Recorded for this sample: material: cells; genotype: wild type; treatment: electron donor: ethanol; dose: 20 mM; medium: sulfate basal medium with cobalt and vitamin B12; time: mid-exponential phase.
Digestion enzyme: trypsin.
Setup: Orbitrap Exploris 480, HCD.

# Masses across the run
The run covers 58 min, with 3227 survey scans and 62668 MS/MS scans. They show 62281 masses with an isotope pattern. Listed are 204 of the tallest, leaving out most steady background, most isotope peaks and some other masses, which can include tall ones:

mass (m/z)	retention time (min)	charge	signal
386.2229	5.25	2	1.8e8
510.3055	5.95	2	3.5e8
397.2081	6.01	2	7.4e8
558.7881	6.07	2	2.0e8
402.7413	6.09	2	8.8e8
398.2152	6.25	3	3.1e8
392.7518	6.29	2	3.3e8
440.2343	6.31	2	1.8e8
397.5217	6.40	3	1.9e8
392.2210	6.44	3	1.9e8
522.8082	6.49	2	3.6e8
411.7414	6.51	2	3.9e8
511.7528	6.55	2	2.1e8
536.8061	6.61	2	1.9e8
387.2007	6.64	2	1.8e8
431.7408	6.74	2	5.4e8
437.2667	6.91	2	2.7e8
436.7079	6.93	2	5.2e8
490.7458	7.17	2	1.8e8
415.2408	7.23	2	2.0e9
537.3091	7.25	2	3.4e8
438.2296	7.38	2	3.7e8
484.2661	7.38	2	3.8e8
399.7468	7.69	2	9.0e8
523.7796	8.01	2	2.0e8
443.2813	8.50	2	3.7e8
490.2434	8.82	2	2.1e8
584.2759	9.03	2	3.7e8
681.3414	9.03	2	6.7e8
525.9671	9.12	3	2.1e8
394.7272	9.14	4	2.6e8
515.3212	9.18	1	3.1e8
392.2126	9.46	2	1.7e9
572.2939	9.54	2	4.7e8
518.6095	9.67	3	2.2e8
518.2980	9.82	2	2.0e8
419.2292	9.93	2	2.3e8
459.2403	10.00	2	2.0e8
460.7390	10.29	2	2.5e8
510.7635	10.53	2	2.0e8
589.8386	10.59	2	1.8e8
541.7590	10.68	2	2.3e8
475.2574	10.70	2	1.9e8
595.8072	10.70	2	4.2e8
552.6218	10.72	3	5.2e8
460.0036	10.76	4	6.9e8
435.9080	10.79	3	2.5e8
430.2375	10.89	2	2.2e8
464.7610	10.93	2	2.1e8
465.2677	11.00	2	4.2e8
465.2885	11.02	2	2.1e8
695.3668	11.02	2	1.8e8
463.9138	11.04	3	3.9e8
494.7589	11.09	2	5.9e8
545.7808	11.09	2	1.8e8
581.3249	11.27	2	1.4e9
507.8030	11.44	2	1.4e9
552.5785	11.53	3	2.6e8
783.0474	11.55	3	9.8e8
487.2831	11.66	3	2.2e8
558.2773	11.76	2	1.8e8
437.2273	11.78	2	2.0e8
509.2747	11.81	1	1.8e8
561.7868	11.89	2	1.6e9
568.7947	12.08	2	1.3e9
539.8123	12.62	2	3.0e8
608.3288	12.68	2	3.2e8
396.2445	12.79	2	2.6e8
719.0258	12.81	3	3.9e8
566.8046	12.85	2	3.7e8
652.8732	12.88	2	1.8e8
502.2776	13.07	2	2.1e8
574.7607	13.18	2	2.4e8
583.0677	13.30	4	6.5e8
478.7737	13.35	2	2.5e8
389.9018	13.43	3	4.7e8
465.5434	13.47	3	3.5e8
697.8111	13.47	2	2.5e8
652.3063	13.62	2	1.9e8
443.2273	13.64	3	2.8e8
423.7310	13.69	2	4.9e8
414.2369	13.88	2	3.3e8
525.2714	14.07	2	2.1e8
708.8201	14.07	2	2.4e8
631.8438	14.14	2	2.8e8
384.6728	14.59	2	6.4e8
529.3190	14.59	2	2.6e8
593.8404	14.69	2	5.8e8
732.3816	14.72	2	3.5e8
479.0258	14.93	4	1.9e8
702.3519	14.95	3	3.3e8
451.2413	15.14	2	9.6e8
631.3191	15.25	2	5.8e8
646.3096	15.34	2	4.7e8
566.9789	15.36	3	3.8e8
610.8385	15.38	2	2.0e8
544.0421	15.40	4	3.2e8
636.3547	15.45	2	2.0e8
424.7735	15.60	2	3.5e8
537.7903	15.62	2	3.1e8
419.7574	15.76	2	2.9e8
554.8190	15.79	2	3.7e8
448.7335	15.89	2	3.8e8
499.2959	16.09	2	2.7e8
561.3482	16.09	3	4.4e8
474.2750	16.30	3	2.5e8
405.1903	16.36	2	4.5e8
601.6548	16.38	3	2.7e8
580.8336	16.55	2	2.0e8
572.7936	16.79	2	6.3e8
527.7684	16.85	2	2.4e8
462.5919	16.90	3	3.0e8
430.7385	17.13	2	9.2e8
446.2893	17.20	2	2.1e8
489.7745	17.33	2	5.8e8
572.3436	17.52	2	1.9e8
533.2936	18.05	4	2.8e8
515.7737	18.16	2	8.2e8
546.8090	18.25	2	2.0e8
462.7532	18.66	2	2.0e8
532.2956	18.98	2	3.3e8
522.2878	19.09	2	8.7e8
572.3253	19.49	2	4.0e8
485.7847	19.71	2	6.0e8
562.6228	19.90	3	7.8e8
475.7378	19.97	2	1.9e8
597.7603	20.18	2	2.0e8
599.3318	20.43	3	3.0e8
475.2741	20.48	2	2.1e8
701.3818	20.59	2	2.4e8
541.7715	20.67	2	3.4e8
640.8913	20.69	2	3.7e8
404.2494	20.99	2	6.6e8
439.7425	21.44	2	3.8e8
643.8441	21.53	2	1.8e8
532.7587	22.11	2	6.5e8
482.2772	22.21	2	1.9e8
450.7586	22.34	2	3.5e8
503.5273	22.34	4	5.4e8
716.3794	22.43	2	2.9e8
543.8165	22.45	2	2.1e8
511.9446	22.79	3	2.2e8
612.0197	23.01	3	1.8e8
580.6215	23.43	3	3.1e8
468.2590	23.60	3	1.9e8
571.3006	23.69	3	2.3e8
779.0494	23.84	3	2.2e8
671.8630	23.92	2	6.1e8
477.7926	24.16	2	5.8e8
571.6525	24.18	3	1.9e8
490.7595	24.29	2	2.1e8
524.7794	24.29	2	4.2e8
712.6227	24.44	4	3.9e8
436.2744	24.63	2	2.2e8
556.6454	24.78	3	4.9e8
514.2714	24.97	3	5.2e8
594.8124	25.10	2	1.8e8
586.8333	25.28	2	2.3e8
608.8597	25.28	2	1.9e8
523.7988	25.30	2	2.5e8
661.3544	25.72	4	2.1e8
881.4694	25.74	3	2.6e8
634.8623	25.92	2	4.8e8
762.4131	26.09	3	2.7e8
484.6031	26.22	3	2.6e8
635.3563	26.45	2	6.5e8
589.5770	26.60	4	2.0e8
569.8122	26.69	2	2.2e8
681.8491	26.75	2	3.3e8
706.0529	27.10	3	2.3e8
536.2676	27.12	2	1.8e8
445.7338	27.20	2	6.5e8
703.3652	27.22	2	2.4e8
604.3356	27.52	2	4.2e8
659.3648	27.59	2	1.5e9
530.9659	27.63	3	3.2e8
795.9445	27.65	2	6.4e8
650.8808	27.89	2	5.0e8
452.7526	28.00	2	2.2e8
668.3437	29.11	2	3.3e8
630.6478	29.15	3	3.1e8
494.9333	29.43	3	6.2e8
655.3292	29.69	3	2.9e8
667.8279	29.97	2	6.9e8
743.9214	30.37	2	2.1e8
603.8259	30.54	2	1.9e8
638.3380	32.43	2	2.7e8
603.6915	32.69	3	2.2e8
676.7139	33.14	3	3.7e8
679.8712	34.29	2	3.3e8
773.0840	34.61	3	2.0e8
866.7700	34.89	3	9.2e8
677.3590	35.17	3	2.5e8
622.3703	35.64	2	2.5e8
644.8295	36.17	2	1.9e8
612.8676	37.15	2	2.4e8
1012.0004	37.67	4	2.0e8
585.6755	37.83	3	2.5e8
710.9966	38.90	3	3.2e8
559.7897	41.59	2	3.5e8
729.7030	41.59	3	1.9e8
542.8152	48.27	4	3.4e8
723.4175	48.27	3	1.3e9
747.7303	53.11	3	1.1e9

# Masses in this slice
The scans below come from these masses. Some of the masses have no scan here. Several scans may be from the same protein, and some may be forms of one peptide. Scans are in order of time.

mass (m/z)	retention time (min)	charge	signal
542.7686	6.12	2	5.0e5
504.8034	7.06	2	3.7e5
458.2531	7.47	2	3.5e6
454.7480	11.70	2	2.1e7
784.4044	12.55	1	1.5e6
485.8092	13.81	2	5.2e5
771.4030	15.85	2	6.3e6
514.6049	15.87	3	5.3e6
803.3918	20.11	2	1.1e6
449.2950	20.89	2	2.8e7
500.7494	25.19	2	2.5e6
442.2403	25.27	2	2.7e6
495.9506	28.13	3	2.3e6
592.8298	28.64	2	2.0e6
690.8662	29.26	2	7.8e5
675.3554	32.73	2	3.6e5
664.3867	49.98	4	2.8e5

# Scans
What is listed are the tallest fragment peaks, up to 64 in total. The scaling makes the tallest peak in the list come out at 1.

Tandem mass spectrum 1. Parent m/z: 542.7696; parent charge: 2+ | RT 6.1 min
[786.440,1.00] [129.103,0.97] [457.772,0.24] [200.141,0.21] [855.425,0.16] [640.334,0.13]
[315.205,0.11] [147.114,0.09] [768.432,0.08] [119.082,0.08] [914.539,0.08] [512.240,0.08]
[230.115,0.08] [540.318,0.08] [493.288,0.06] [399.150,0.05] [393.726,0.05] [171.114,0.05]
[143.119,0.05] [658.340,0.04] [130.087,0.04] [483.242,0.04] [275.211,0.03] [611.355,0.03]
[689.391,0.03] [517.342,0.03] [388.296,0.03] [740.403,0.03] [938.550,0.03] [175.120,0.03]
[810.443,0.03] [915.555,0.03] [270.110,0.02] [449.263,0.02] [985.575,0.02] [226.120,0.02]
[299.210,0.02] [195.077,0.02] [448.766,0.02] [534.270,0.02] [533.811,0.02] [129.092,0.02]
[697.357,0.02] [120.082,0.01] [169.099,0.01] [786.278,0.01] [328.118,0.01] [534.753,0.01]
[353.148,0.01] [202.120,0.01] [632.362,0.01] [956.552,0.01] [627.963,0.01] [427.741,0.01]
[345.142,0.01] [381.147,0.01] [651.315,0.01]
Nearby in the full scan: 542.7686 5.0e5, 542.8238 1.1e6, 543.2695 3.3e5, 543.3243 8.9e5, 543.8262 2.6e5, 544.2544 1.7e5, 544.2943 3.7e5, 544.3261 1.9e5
Interpreted peaks:
m/z 129.103: y1-H2O
m/z 130.087: y1-NH3
m/z 147.114: y1
m/z 200.141: y2-H2O
m/z 202.120: a2
m/z 230.115: b2
m/z 315.205: y3
m/z 328.118: b3-NH3
m/z 345.142: b3
m/z 483.242: y9-H2O^2+
m/z 540.318: y5
m/z 611.355: y6
m/z 740.403: y7
m/z 855.425: y8
Best candidate: TQDEAPQPAK (prob. 99%)

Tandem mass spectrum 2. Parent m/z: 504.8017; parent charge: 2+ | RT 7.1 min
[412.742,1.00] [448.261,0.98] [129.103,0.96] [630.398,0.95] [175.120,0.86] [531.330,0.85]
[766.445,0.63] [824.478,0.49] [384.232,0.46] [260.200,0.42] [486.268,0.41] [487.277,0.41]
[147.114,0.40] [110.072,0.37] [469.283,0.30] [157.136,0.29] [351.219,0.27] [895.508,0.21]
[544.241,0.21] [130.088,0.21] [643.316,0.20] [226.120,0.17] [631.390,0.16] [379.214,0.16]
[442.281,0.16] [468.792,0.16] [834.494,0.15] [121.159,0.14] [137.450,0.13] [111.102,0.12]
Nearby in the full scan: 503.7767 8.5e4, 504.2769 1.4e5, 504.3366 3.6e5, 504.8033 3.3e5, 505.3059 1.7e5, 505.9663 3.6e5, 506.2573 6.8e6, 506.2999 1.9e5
Interpreted peaks:
m/z 110.072: imm. H
m/z 157.136: a2
m/z 175.120: y1
m/z 351.219: a4
m/z 379.214: b4
m/z 384.232: y6^2+
m/z 412.742: y7^2+
m/z 448.261: y8^2+
m/z 531.330: y4
m/z 630.398: y5
m/z 824.478: y7
m/z 834.494: b8
m/z 895.508: y8
Best candidate: LAGHVKLDR (prob. 90%)

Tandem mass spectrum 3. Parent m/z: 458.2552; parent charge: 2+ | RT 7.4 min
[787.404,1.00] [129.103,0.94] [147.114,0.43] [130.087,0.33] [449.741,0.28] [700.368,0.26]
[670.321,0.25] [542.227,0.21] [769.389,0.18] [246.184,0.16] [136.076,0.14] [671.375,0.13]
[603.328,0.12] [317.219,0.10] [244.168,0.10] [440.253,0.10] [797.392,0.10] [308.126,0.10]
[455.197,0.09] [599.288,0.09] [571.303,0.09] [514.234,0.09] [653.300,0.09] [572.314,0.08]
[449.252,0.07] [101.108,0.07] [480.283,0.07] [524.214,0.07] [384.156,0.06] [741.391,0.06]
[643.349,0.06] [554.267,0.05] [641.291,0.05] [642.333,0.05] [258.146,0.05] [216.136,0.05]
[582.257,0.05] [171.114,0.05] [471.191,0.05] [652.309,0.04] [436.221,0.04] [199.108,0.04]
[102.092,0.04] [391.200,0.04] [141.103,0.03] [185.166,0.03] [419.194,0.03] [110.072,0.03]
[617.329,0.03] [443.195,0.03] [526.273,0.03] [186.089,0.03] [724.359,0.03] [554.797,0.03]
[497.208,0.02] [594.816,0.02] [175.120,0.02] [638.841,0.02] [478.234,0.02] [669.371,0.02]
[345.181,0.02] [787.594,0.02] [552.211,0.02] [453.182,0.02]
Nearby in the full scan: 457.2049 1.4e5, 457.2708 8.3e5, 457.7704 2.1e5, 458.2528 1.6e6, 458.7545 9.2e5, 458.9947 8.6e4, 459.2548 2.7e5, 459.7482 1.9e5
Interpreted peaks:
m/z 101.108: a1
m/z 129.103: y1-H2O
m/z 130.087: y1-NH3
m/z 136.076: imm. Y
m/z 147.114: y1
m/z 171.114: int(AV)
m/z 199.108: b2-NH3
m/z 216.136: b2
m/z 246.184: y2
m/z 308.126: int(SGY)
m/z 317.219: y3
m/z 384.156: int(GYY)
m/z 419.194: b4-NH3
m/z 436.221: b4
m/z 449.252: parent-H2O^2+
m/z 449.741: parent-NH3^2+
m/z 455.197: int(GYYA)
m/z 471.191: int(SGYY)
m/z 480.283: y4
m/z 582.257: b5-NH3
m/z 599.288: b5
m/z 642.333: a6
m/z 643.349: y5
m/z 652.309: b6-H2O
m/z 653.300: b6-NH3
m/z 670.321: b6
m/z 700.368: y6
m/z 769.389: b7
m/z 787.404: y7
Best candidate: KSGYYAVK (prob. 99%)

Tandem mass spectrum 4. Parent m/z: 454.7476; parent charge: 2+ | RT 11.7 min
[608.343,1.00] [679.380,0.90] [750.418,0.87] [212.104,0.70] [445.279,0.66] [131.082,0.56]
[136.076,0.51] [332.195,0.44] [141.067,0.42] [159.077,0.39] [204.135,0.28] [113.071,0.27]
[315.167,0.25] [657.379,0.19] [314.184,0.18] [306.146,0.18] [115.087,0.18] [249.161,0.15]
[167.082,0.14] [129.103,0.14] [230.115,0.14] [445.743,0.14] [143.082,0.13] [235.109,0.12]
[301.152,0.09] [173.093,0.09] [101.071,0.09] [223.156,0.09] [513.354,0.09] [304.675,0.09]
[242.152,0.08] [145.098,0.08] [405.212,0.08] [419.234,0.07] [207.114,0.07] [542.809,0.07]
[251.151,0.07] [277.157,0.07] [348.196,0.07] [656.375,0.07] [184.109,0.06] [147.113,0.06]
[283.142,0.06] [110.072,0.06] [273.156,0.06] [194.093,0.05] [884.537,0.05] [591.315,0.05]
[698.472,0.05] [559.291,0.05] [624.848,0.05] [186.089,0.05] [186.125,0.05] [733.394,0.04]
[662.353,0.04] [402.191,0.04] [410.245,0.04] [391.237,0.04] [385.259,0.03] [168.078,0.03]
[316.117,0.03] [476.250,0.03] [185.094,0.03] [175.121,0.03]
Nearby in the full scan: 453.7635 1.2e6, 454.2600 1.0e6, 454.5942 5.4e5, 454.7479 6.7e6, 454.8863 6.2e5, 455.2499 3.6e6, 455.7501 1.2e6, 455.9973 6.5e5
Interpreted peaks:
m/z 101.071: imm. Q
m/z 115.087: int(AA-CO)
m/z 129.103: y1-H2O
m/z 131.082: a2
m/z 136.076: imm. Y
m/z 141.067: b2-H2O
m/z 143.082: int(AA)
m/z 145.098: int(TA-CO)
m/z 147.113: y1
m/z 159.077: b2
m/z 173.093: int(TA)
m/z 186.089: int(QG)
m/z 186.125: y2-H2O
m/z 204.135: y2
m/z 207.114: int(AY-CO)
m/z 212.104: b3-H2O
m/z 230.115: b3
m/z 235.109: int(AY)
m/z 242.152: int(LQ)
m/z 249.161: int(YL-CO)
m/z 273.156: a4
m/z 277.157: int(YL)
m/z 283.142: b4-H2O
m/z 301.152: b4
m/z 304.675: y5^2+
m/z 306.146: int(AAY)
m/z 314.184: y3-H2O
m/z 315.167: y3-NH3
m/z 332.195: y3
m/z 348.196: int(AYL)
m/z 405.212: int(YLQ)
m/z 445.279: y4
m/z 445.743: parent-H2O^2+
m/z 476.250: int(AYLQ)
m/z 559.291: b6-H2O
m/z 591.315: y5-NH3
m/z 608.343: y5
m/z 662.353: y6-NH3
m/z 679.380: y6
m/z 733.394: y7-NH3
m/z 750.418: y7
Best candidate: GTAAYLQGK (prob. 99%)

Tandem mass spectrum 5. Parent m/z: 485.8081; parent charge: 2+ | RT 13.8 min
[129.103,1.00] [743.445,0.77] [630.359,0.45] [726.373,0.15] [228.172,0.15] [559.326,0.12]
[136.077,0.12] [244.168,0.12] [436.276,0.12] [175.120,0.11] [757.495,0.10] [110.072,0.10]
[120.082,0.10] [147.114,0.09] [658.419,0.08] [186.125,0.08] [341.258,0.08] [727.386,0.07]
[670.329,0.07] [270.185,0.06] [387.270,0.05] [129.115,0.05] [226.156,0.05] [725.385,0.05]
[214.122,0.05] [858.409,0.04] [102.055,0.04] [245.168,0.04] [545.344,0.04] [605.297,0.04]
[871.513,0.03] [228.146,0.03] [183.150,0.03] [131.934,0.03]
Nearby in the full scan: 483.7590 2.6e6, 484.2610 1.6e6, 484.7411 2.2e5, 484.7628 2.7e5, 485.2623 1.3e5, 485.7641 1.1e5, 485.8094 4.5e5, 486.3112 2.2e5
Interpreted peaks:
m/z 129.115: imm. R
m/z 175.120: y1
m/z 226.156: b5-H2O^2+
m/z 228.172: b2
m/z 341.258: b3
m/z 387.270: y3
m/z 436.276: y8^2+
m/z 559.326: y5
m/z 630.359: y6
m/z 743.445: y7
Best candidate: VKIAGDIVR (prob. 99%)

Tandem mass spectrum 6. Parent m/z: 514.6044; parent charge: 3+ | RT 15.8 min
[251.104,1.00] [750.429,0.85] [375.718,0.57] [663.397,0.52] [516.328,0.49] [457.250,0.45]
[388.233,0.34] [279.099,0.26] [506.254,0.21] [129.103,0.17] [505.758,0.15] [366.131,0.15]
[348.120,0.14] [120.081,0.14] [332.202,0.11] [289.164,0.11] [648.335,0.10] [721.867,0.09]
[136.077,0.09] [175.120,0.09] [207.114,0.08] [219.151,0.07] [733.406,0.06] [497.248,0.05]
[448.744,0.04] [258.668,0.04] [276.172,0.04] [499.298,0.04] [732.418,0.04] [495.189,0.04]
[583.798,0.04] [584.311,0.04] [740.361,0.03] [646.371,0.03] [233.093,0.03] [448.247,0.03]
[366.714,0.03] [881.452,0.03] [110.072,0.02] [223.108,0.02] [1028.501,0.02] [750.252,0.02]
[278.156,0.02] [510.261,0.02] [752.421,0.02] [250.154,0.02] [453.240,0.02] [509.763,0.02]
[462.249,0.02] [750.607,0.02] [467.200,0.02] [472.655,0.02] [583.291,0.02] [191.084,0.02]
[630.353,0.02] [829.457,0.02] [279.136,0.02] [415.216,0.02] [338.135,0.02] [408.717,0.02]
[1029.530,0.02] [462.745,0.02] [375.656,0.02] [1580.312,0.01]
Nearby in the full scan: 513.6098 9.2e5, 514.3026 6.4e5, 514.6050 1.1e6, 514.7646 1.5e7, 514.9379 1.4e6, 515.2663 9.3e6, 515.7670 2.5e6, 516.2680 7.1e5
Interpreted peaks:
m/z 110.072: imm. H
m/z 120.081: imm. F
m/z 129.103: y1-H2O
m/z 219.151: a2
m/z 278.156: y2
m/z 415.216: y3
m/z 448.247: b8-H2O^2+
m/z 448.744: b8-NH3^2+
m/z 457.250: b8^2+
m/z 648.335: y11^2+
m/z 721.867: y12^2+
Best candidate: VFEGRPNIVDHMK (prob. 90%)
Probably mixed in: DYSFKVNR (2+, m/z 514.77): y1 175.120, b2 279.099, y2 289.164, b3 366.131, y3 388.233, y4 516.328, y5 663.397, b6 740.361, y6 750.429

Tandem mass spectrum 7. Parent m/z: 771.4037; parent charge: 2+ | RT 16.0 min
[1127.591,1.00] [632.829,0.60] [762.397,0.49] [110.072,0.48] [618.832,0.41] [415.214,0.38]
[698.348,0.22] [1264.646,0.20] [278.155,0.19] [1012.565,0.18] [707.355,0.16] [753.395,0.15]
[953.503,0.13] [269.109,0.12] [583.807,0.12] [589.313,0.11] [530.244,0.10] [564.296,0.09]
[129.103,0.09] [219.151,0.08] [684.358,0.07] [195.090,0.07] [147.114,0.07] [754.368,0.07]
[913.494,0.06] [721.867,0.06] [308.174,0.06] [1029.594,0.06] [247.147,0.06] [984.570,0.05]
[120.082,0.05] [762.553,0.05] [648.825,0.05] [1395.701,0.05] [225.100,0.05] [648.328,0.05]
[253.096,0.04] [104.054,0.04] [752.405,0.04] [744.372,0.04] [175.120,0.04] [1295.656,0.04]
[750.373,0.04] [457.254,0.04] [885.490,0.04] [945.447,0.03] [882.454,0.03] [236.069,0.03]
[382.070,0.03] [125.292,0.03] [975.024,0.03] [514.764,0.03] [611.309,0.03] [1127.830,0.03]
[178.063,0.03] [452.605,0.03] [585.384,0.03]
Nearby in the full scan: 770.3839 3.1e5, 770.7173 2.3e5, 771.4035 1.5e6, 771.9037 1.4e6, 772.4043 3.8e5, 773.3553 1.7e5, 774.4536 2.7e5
The same neutral mass as scan 6, in a different charge state and at about the same time. The peaks in common include scan 6's b8^2+, y2, y3, y11^2+ and y12^2+.
Interpreted peaks:
m/z 104.054: imm. M
m/z 110.072: imm. H
m/z 120.082: imm. F
m/z 129.103: y1-H2O
m/z 147.114: y1
m/z 219.151: a2
m/z 225.100: int(DH-CO)
m/z 247.147: b2
m/z 253.096: int(DH)
m/z 269.109: int(HM)
m/z 278.155: y2
m/z 415.214: y3
m/z 457.254: b8^2+
m/z 530.244: y4
m/z 564.296: b10^2+
m/z 583.807: y10^2+
m/z 589.313: b5
m/z 611.309: y5-H2O
m/z 632.829: b11^2+
m/z 648.328: y11^2+
m/z 648.825: y11^2+ M+1
m/z 698.348: b12^2+
m/z 721.867: y12^2+
m/z 762.397: parent-H2O^2+
m/z 913.494: b8
m/z 953.503: y8
m/z 984.570: a9
m/z 1012.565: b9
m/z 1127.591: b10
m/z 1264.646: b11
m/z 1295.656: y11
m/z 1395.701: b12
Best candidate: VFEGRPNIVDHMK (prob. 99%)

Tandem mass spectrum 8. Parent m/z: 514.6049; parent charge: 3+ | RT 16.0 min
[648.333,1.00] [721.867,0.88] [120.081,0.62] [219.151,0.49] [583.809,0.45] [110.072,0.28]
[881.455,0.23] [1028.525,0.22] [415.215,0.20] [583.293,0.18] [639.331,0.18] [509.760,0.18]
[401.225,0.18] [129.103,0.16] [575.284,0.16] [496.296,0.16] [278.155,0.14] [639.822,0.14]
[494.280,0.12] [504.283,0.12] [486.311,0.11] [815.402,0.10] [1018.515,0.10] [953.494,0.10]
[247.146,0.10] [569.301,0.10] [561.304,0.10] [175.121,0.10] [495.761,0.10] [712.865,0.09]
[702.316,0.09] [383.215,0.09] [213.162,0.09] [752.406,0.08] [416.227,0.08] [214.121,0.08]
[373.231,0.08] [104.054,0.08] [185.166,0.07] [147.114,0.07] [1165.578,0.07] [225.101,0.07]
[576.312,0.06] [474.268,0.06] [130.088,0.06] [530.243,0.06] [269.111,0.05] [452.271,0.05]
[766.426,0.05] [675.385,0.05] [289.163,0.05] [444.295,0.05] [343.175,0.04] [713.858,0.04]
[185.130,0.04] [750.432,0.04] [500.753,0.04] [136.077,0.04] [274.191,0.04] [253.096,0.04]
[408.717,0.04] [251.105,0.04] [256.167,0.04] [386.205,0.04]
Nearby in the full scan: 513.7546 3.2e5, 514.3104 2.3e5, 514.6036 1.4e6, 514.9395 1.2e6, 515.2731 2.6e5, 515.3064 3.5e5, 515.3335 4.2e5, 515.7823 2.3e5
The same neutral mass as scan 7, in a different charge state and at about the same time. The peaks in common include scan 7's y1, y2, y3, y4, y8, y10^2+, y11^2+ and y12^2+.
Interpreted peaks:
m/z 104.054: imm. M
m/z 110.072: imm. H
m/z 120.081: imm. F
m/z 129.103: y1-H2O
m/z 130.088: y1-NH3
m/z 147.114: y1
m/z 185.166: int(IV-CO)
m/z 213.162: int(IV)
m/z 219.151: a2
m/z 225.101: int(DH-CO)
m/z 247.146: b2
m/z 253.096: int(DH)
m/z 269.111: int(HM)
m/z 278.155: y2
m/z 343.175: int(EGR)
m/z 415.215: y3
m/z 530.243: y4
m/z 583.809: y10^2+
m/z 639.331: y11-H2O^2+
m/z 639.822: y11-NH3^2+
m/z 648.333: y11^2+
m/z 712.865: y12-H2O^2+
m/z 721.867: y12^2+
m/z 953.494: y8
Best candidate: VFEGRPNIVDHMK (prob. 99%)

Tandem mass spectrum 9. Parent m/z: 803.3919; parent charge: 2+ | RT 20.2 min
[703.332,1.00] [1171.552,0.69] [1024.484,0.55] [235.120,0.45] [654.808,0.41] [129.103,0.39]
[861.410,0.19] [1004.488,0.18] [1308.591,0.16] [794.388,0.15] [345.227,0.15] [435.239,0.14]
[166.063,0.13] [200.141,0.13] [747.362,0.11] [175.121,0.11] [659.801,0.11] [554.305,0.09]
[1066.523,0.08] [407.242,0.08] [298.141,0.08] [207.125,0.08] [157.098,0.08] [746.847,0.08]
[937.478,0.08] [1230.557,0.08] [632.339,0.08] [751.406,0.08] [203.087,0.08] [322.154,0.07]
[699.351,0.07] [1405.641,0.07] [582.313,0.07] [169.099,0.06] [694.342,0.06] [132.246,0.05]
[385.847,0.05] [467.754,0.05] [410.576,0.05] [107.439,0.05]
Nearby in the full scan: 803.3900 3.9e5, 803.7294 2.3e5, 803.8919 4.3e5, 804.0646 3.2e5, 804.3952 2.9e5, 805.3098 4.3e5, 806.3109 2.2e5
Interpreted peaks:
m/z 175.121: y1
m/z 207.125: int(PH-CO)
m/z 235.120: int(PH)
m/z 322.154: int(SPH)
m/z 345.227: y3
m/z 407.242: a4
m/z 435.239: b4
m/z 582.313: b5
m/z 632.339: y6
m/z 654.808: y11^2+
m/z 703.332: y12^2+
m/z 746.847: y13^2+
m/z 747.362: y7
m/z 794.388: parent-H2O^2+
m/z 861.410: y8
m/z 1024.484: y9
m/z 1171.552: y10
m/z 1308.591: y11
m/z 1405.641: y12
Best candidate: LSPHFYNDATDVAR (prob. 99%)

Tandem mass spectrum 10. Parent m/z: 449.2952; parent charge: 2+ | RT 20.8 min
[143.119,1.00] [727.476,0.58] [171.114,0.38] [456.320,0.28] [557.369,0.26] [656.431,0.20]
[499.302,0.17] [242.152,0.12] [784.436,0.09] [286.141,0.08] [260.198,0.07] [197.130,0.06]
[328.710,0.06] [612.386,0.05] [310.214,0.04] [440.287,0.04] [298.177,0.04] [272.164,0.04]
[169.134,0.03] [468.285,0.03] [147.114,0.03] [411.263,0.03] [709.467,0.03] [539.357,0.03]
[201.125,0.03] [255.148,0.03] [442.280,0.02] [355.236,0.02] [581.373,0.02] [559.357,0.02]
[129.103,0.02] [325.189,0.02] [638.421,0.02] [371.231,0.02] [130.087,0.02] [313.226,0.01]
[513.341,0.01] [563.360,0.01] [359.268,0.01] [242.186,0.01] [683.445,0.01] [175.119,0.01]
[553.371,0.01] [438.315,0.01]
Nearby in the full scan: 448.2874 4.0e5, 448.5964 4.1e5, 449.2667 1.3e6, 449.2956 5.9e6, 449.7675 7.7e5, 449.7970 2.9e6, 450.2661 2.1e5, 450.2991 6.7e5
Interpreted peaks:
m/z 129.103: y1-H2O
m/z 130.087: y1-NH3
m/z 143.119: a2
m/z 147.114: y1
m/z 169.134: int(PV-CO)
m/z 171.114: b2
m/z 197.130: int(PV)
m/z 201.125: int(VT)
m/z 242.152: b3
m/z 242.186: y2-H2O
m/z 260.198: y2
m/z 272.164: int(AVT)
m/z 298.177: int(VTP)
m/z 310.214: int(PVL)
m/z 355.236: y7-H2O^2+
m/z 359.268: y3
m/z 411.263: int(TPVL)
m/z 440.287: parent-H2O^2+
m/z 456.320: y4
m/z 539.357: y5-H2O
m/z 557.369: y5
m/z 638.421: y6-H2O
m/z 656.431: y6
m/z 709.467: y7-H2O
m/z 727.476: y7
Best candidate: GIAVTPVLK (prob. 99%)
Probably mixed in: LGDIGGIPR (2+, m/z 449.26): y1 175.119, b3 286.141, y4 442.280, y5 499.302, y6 612.386, y8 784.436

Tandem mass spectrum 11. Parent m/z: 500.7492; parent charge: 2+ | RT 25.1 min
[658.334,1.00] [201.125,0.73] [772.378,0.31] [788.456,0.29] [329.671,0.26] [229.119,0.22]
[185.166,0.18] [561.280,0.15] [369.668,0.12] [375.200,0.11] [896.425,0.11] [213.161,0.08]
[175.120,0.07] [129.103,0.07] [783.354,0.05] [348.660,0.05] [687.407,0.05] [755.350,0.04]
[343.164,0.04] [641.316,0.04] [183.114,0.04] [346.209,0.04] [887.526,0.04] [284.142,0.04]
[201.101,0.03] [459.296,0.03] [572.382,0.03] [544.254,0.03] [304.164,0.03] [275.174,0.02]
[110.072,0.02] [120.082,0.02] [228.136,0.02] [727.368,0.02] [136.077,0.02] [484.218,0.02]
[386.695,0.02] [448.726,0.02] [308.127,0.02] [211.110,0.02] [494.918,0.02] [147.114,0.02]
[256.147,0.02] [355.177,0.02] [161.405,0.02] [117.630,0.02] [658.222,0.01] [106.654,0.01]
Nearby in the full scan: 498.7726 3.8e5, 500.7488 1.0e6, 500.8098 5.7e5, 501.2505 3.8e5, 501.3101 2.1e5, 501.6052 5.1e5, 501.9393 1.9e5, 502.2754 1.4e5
Interpreted peaks:
m/z 175.120: y1
m/z 201.125: a2
m/z 211.110: b2-H2O
m/z 228.136: int(LN)
m/z 229.119: b2
m/z 256.147: int(PW-CO)
m/z 284.142: int(PW)
m/z 304.164: y2
m/z 329.671: y5^2+
m/z 343.164: b3
m/z 355.177: int(PWA)
m/z 375.200: y3
m/z 386.695: y6^2+
m/z 544.254: y4-NH3
m/z 561.280: y4
m/z 641.316: y5-NH3
m/z 658.334: y5
m/z 755.350: y6-NH3
m/z 772.378: y6
Best candidate: DLNPWAER (prob. 99%)
Probably mixed in: LVTDLIAGAK (2+, m/z 500.81): y1 147.114, b2 213.161, y3 275.174, y4 346.209, y5 459.296, y6 572.382, y7 687.407, y8 788.456, y9 887.526

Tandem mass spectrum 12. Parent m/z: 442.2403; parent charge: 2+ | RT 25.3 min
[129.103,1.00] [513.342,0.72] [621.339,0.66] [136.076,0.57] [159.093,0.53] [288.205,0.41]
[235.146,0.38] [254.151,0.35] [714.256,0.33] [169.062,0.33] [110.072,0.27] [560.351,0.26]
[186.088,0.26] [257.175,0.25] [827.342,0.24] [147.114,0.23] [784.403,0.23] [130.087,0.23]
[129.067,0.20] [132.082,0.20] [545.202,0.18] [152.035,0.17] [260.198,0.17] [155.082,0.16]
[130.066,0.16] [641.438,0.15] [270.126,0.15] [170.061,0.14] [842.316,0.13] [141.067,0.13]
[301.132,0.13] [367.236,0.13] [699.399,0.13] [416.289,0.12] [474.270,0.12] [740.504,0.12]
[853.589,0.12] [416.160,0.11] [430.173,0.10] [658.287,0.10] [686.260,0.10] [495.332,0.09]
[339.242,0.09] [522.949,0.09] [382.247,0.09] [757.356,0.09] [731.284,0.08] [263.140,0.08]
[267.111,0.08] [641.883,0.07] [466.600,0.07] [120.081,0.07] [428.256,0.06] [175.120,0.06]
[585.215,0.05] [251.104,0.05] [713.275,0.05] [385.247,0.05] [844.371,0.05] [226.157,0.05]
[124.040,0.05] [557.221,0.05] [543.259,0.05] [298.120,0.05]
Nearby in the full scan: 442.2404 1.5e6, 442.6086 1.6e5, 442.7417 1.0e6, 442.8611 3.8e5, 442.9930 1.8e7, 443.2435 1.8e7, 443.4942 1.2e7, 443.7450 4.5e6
Interpreted peaks:
m/z 120.081: imm. F
m/z 136.076: imm. Y
m/z 175.120: y1
m/z 235.146: a2
m/z 263.140: b2
m/z 288.205: y2
m/z 474.270: y4
m/z 621.339: y5
m/z 784.403: y6
Best candidate: VYFADLR (prob. 95%)
Probably mixed in: GQWDYHEIVKPGVLK (4+, m/z 442.99): y1 147.114, b2 186.088, y2 260.198, y4 416.289, y5 513.342, y6 641.438, y7 740.504, y8 853.589

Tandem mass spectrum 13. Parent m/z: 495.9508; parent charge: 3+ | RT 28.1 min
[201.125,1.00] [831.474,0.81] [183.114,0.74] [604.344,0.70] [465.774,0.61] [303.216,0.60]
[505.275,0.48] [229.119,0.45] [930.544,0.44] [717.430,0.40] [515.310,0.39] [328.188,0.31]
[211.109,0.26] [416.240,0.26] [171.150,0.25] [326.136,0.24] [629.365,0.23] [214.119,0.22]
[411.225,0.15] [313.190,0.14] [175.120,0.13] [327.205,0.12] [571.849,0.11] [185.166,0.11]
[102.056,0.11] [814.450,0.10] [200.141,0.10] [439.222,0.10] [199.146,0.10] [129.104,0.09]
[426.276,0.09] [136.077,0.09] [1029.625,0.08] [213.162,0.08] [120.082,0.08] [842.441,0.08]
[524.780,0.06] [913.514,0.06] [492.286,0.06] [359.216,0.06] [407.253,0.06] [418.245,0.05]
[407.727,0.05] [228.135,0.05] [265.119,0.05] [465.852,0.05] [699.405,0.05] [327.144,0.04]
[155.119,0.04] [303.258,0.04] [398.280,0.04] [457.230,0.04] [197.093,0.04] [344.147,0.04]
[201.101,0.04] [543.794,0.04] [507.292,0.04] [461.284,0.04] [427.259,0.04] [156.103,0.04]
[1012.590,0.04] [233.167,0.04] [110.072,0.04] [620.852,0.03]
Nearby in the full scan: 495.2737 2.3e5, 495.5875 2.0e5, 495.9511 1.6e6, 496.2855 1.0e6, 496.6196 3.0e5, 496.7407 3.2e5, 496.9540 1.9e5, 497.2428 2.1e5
Interpreted peaks:
m/z 102.056: a1
m/z 171.150: int(VV-CO)
m/z 175.120: y1
m/z 185.166: int(LV-CO)
m/z 199.146: int(VV)
m/z 200.141: int(NL-CO)
m/z 201.125: a2
m/z 211.109: b2-H2O
m/z 213.162: int(LV)
m/z 214.119: int(VN)
m/z 228.135: int(NL)
m/z 229.119: b2
m/z 303.216: y2
m/z 313.190: int(VVN)
m/z 326.136: b3-H2O
m/z 327.205: int(VNL)
m/z 328.188: int(VDL)
m/z 344.147: b3
m/z 359.216: y6^2+
m/z 407.727: y7-NH3^2+
m/z 416.240: y7^2+
m/z 418.245: y3
m/z 426.276: int(LVVN)
m/z 427.259: int(VDLV)
m/z 439.222: b4-H2O
m/z 457.230: b4
m/z 465.774: y8^2+
m/z 505.275: y4
m/z 515.310: y9^2+
m/z 571.849: y10^2+
m/z 604.344: y5
m/z 620.852: y11-NH3^2+
m/z 629.365: y11^2+
m/z 717.430: y6
m/z 814.450: y7-NH3
m/z 831.474: y7
m/z 913.514: y8-NH3
m/z 930.544: y8
m/z 1012.590: y9-NH3
Best candidate: EVDLVVNLVSDKR (prob. 99%)

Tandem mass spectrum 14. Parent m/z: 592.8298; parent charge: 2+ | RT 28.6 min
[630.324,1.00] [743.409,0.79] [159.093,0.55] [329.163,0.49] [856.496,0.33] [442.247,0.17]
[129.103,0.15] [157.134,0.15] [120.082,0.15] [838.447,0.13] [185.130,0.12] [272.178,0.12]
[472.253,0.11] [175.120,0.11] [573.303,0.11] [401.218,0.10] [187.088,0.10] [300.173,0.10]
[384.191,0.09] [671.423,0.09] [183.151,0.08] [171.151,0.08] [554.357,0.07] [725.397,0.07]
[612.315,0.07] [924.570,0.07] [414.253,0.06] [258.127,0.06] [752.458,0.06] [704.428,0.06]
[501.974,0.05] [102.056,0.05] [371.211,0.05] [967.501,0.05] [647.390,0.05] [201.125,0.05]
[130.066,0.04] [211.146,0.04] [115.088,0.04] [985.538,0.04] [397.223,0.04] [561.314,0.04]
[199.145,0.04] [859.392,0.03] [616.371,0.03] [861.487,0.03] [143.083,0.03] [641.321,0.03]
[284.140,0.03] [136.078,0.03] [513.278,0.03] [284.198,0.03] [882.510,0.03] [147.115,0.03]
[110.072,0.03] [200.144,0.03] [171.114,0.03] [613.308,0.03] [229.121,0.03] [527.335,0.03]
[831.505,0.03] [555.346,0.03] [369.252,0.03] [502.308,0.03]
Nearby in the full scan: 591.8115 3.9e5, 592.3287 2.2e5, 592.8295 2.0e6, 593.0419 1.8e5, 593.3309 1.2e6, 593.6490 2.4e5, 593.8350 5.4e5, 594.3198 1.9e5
Interpreted peaks:
m/z 102.056: imm. E
m/z 115.088: a2
m/z 143.083: b2
m/z 159.093: imm. W
m/z 171.114: int(LG)
m/z 175.120: y1
m/z 258.127: int(AW)
m/z 272.178: int(WL-CO)
m/z 284.198: int(LLG)
m/z 300.173: int(WL)
m/z 329.163: b3
m/z 371.211: int(AWL)
m/z 384.191: y3-NH3
m/z 401.218: y3
m/z 414.253: a4
m/z 442.247: b4
m/z 472.253: y4
m/z 513.278: y9-NH3^2+
m/z 573.303: y5
m/z 612.315: y6-H2O
m/z 630.324: y6
m/z 725.397: y7-H2O
m/z 743.409: y7
m/z 856.496: y8
Best candidate: AAWLLGTAPER (prob. 99%)

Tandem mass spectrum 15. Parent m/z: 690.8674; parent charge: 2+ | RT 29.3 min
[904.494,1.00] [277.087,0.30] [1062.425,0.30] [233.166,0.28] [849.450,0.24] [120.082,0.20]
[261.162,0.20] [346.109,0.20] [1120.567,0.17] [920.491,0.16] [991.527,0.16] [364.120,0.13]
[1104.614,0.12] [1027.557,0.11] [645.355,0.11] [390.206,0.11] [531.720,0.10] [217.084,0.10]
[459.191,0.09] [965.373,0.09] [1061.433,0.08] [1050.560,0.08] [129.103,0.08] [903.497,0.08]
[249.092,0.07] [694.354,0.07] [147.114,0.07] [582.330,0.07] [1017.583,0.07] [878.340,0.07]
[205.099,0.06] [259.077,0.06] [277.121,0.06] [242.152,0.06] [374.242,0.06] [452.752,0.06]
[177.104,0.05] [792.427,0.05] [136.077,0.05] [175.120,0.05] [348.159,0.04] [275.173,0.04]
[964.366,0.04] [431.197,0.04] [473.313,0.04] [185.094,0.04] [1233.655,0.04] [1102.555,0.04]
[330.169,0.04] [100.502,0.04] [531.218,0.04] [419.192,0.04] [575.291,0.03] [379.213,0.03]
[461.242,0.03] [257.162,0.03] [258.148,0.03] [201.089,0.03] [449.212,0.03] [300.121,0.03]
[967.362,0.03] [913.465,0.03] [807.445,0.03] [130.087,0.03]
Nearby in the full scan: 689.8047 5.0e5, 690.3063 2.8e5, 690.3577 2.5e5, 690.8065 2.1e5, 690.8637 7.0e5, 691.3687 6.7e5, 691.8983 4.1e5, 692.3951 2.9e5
Interpreted peaks:
m/z 120.082: imm. F
m/z 129.103: y1-H2O
m/z 130.087: y1-NH3
m/z 147.114: y1
m/z 233.166: a2
m/z 257.162: y2-H2O
m/z 258.148: y2-NH3
m/z 261.162: b2
m/z 275.173: y2
m/z 348.159: int(FEA)
m/z 374.242: y3
m/z 390.206: b3
m/z 419.192: int(FEAA)
m/z 461.242: b4
m/z 473.313: y4
m/z 645.355: y6
m/z 792.427: y7
m/z 849.450: y8
m/z 920.491: y9
m/z 991.527: y10
m/z 1102.555: y11-H2O
m/z 1120.567: y11
Best candidate: LFEAAGFGDVVQK (prob. 99%)
Probably mixed in: M[Oxidation]ESIPISVEGFR (2+, m/z 690.85): y1 175.120, b2 277.087, b3 364.120, y3 379.213, y6 694.354, y7 807.445, y8 904.494, y9 1017.583, y10 1104.614, y11 1233.655

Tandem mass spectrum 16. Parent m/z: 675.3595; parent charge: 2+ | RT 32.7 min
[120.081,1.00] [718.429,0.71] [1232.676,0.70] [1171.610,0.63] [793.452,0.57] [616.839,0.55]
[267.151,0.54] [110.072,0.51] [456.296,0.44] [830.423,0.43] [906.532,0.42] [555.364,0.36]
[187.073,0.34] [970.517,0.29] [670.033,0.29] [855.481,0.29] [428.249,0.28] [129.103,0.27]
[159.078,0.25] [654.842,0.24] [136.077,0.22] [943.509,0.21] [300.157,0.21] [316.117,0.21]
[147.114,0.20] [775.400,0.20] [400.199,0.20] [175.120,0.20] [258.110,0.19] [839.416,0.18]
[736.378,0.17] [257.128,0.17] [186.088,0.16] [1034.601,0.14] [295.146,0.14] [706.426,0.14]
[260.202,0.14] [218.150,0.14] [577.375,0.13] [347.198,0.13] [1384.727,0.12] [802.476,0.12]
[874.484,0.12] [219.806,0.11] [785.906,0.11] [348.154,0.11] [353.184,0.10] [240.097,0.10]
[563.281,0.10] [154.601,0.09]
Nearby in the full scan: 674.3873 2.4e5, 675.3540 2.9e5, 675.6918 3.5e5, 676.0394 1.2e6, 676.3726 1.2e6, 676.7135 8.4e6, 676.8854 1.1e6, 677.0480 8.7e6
Interpreted peaks:
m/z 120.081: imm. F
m/z 129.103: y1-H2O
m/z 147.114: y1
m/z 159.078: a2
m/z 187.073: b2
m/z 260.202: y2
m/z 316.117: b3
m/z 577.375: y5
m/z 706.426: y6
m/z 793.452: y7
m/z 906.532: y8
m/z 1034.601: y9
Best candidate: DAEQLSEAFVLK (prob. 90%)

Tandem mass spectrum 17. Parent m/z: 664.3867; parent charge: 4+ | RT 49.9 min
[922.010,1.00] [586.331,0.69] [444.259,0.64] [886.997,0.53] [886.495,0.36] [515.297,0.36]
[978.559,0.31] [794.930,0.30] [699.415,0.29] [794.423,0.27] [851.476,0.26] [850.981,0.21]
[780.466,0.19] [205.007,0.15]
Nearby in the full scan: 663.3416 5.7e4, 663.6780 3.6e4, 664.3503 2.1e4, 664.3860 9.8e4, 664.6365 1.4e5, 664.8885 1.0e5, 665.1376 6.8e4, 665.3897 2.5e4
Interpreted peaks:
m/z 444.259: y4
m/z 515.297: y5
m/z 586.331: y6
m/z 699.415: y7
m/z 794.423: b15^2+
m/z 794.930: b15^2+ M+1
m/z 850.981: b16^2+
m/z 851.476: b16^2+ M+1
m/z 886.495: b17^2+
m/z 886.997: b17^2+ M+1
m/z 922.010: b18^2+
m/z 978.559: b19^2+
Best candidate: LRLPDEAATLELGHALAAILAAPATR (prob. 90%)

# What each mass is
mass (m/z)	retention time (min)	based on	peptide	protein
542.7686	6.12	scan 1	TQDEAPQPAK	4Fe-4S ferredoxin (A0A4P6HKP9)
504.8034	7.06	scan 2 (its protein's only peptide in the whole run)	LAGHVKLDR	YkgJ family cysteine cluster protein (A0A4P6HNH3) (rests on one peptide)
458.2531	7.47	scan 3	KSGYYAVK	carB
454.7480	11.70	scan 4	GTAAYLQGK	carB
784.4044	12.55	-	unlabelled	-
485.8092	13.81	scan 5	VKIAGDIVR	4Fe-4S ferredoxin (A0A4P6HKP9)
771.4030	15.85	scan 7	VFEGRPNIVDHMK	carB
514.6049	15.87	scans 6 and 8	VFEGRPNIVDHMK	carB
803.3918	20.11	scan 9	LSPHFYNDATDVAR	Cysteine desulfurase (A0A4P6HNI3)
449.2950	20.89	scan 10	GIAVTPVLK	carB
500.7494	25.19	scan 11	DLNPWAER	carB
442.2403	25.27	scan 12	VYFADLR	4Fe-4S ferredoxin (A0A4P6HKP9)
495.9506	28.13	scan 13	EVDLVVNLVSDKR	carB
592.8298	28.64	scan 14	AAWLLGTAPER	Cysteine desulfurase (A0A4P6HNI3)
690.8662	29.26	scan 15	LFEAAGFGDVVQK	4Fe-4S ferredoxin (A0A4P6HKP9)
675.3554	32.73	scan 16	DAEQLSEAFVLK	Cysteine desulfurase (A0A4P6HNI3)
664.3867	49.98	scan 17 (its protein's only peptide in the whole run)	LRLPDEAATLELGHALAAILAAPATR	tRNA threonylcarbamoyladenosine biosynthesis protein TsaE (A0A4P6HJZ4) (rests on one peptide)

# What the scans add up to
- Scans 1, 5, 12 and 15: 4 peptides of 4Fe-4S ferredoxin (C3Y92_04120, A0A4P6HKP9, Solidesulfovibrio carbinolicus). These scans cover residues 2-18, 33-45 and 144-152 of its 375 residues.
- Scans 3, 4, 6, 7, 8, 10, 11 and 13: 6 peptides of Carbamoyl phosphate synthase large chain (carB, A0A4P6HKI8, Solidesulfovibrio carbinolicus). These scans cover residues 880-895, 980-1010 and 1013-1025 of its 1078 residues.
- Scans 9, 14 and 16: 3 peptides of Cysteine desulfurase (C3Y92_16795, A0A4P6HNI3, Solidesulfovibrio carbinolicus). These scans cover residues 67-77, 243-254 and 353-366 of its 377 residues.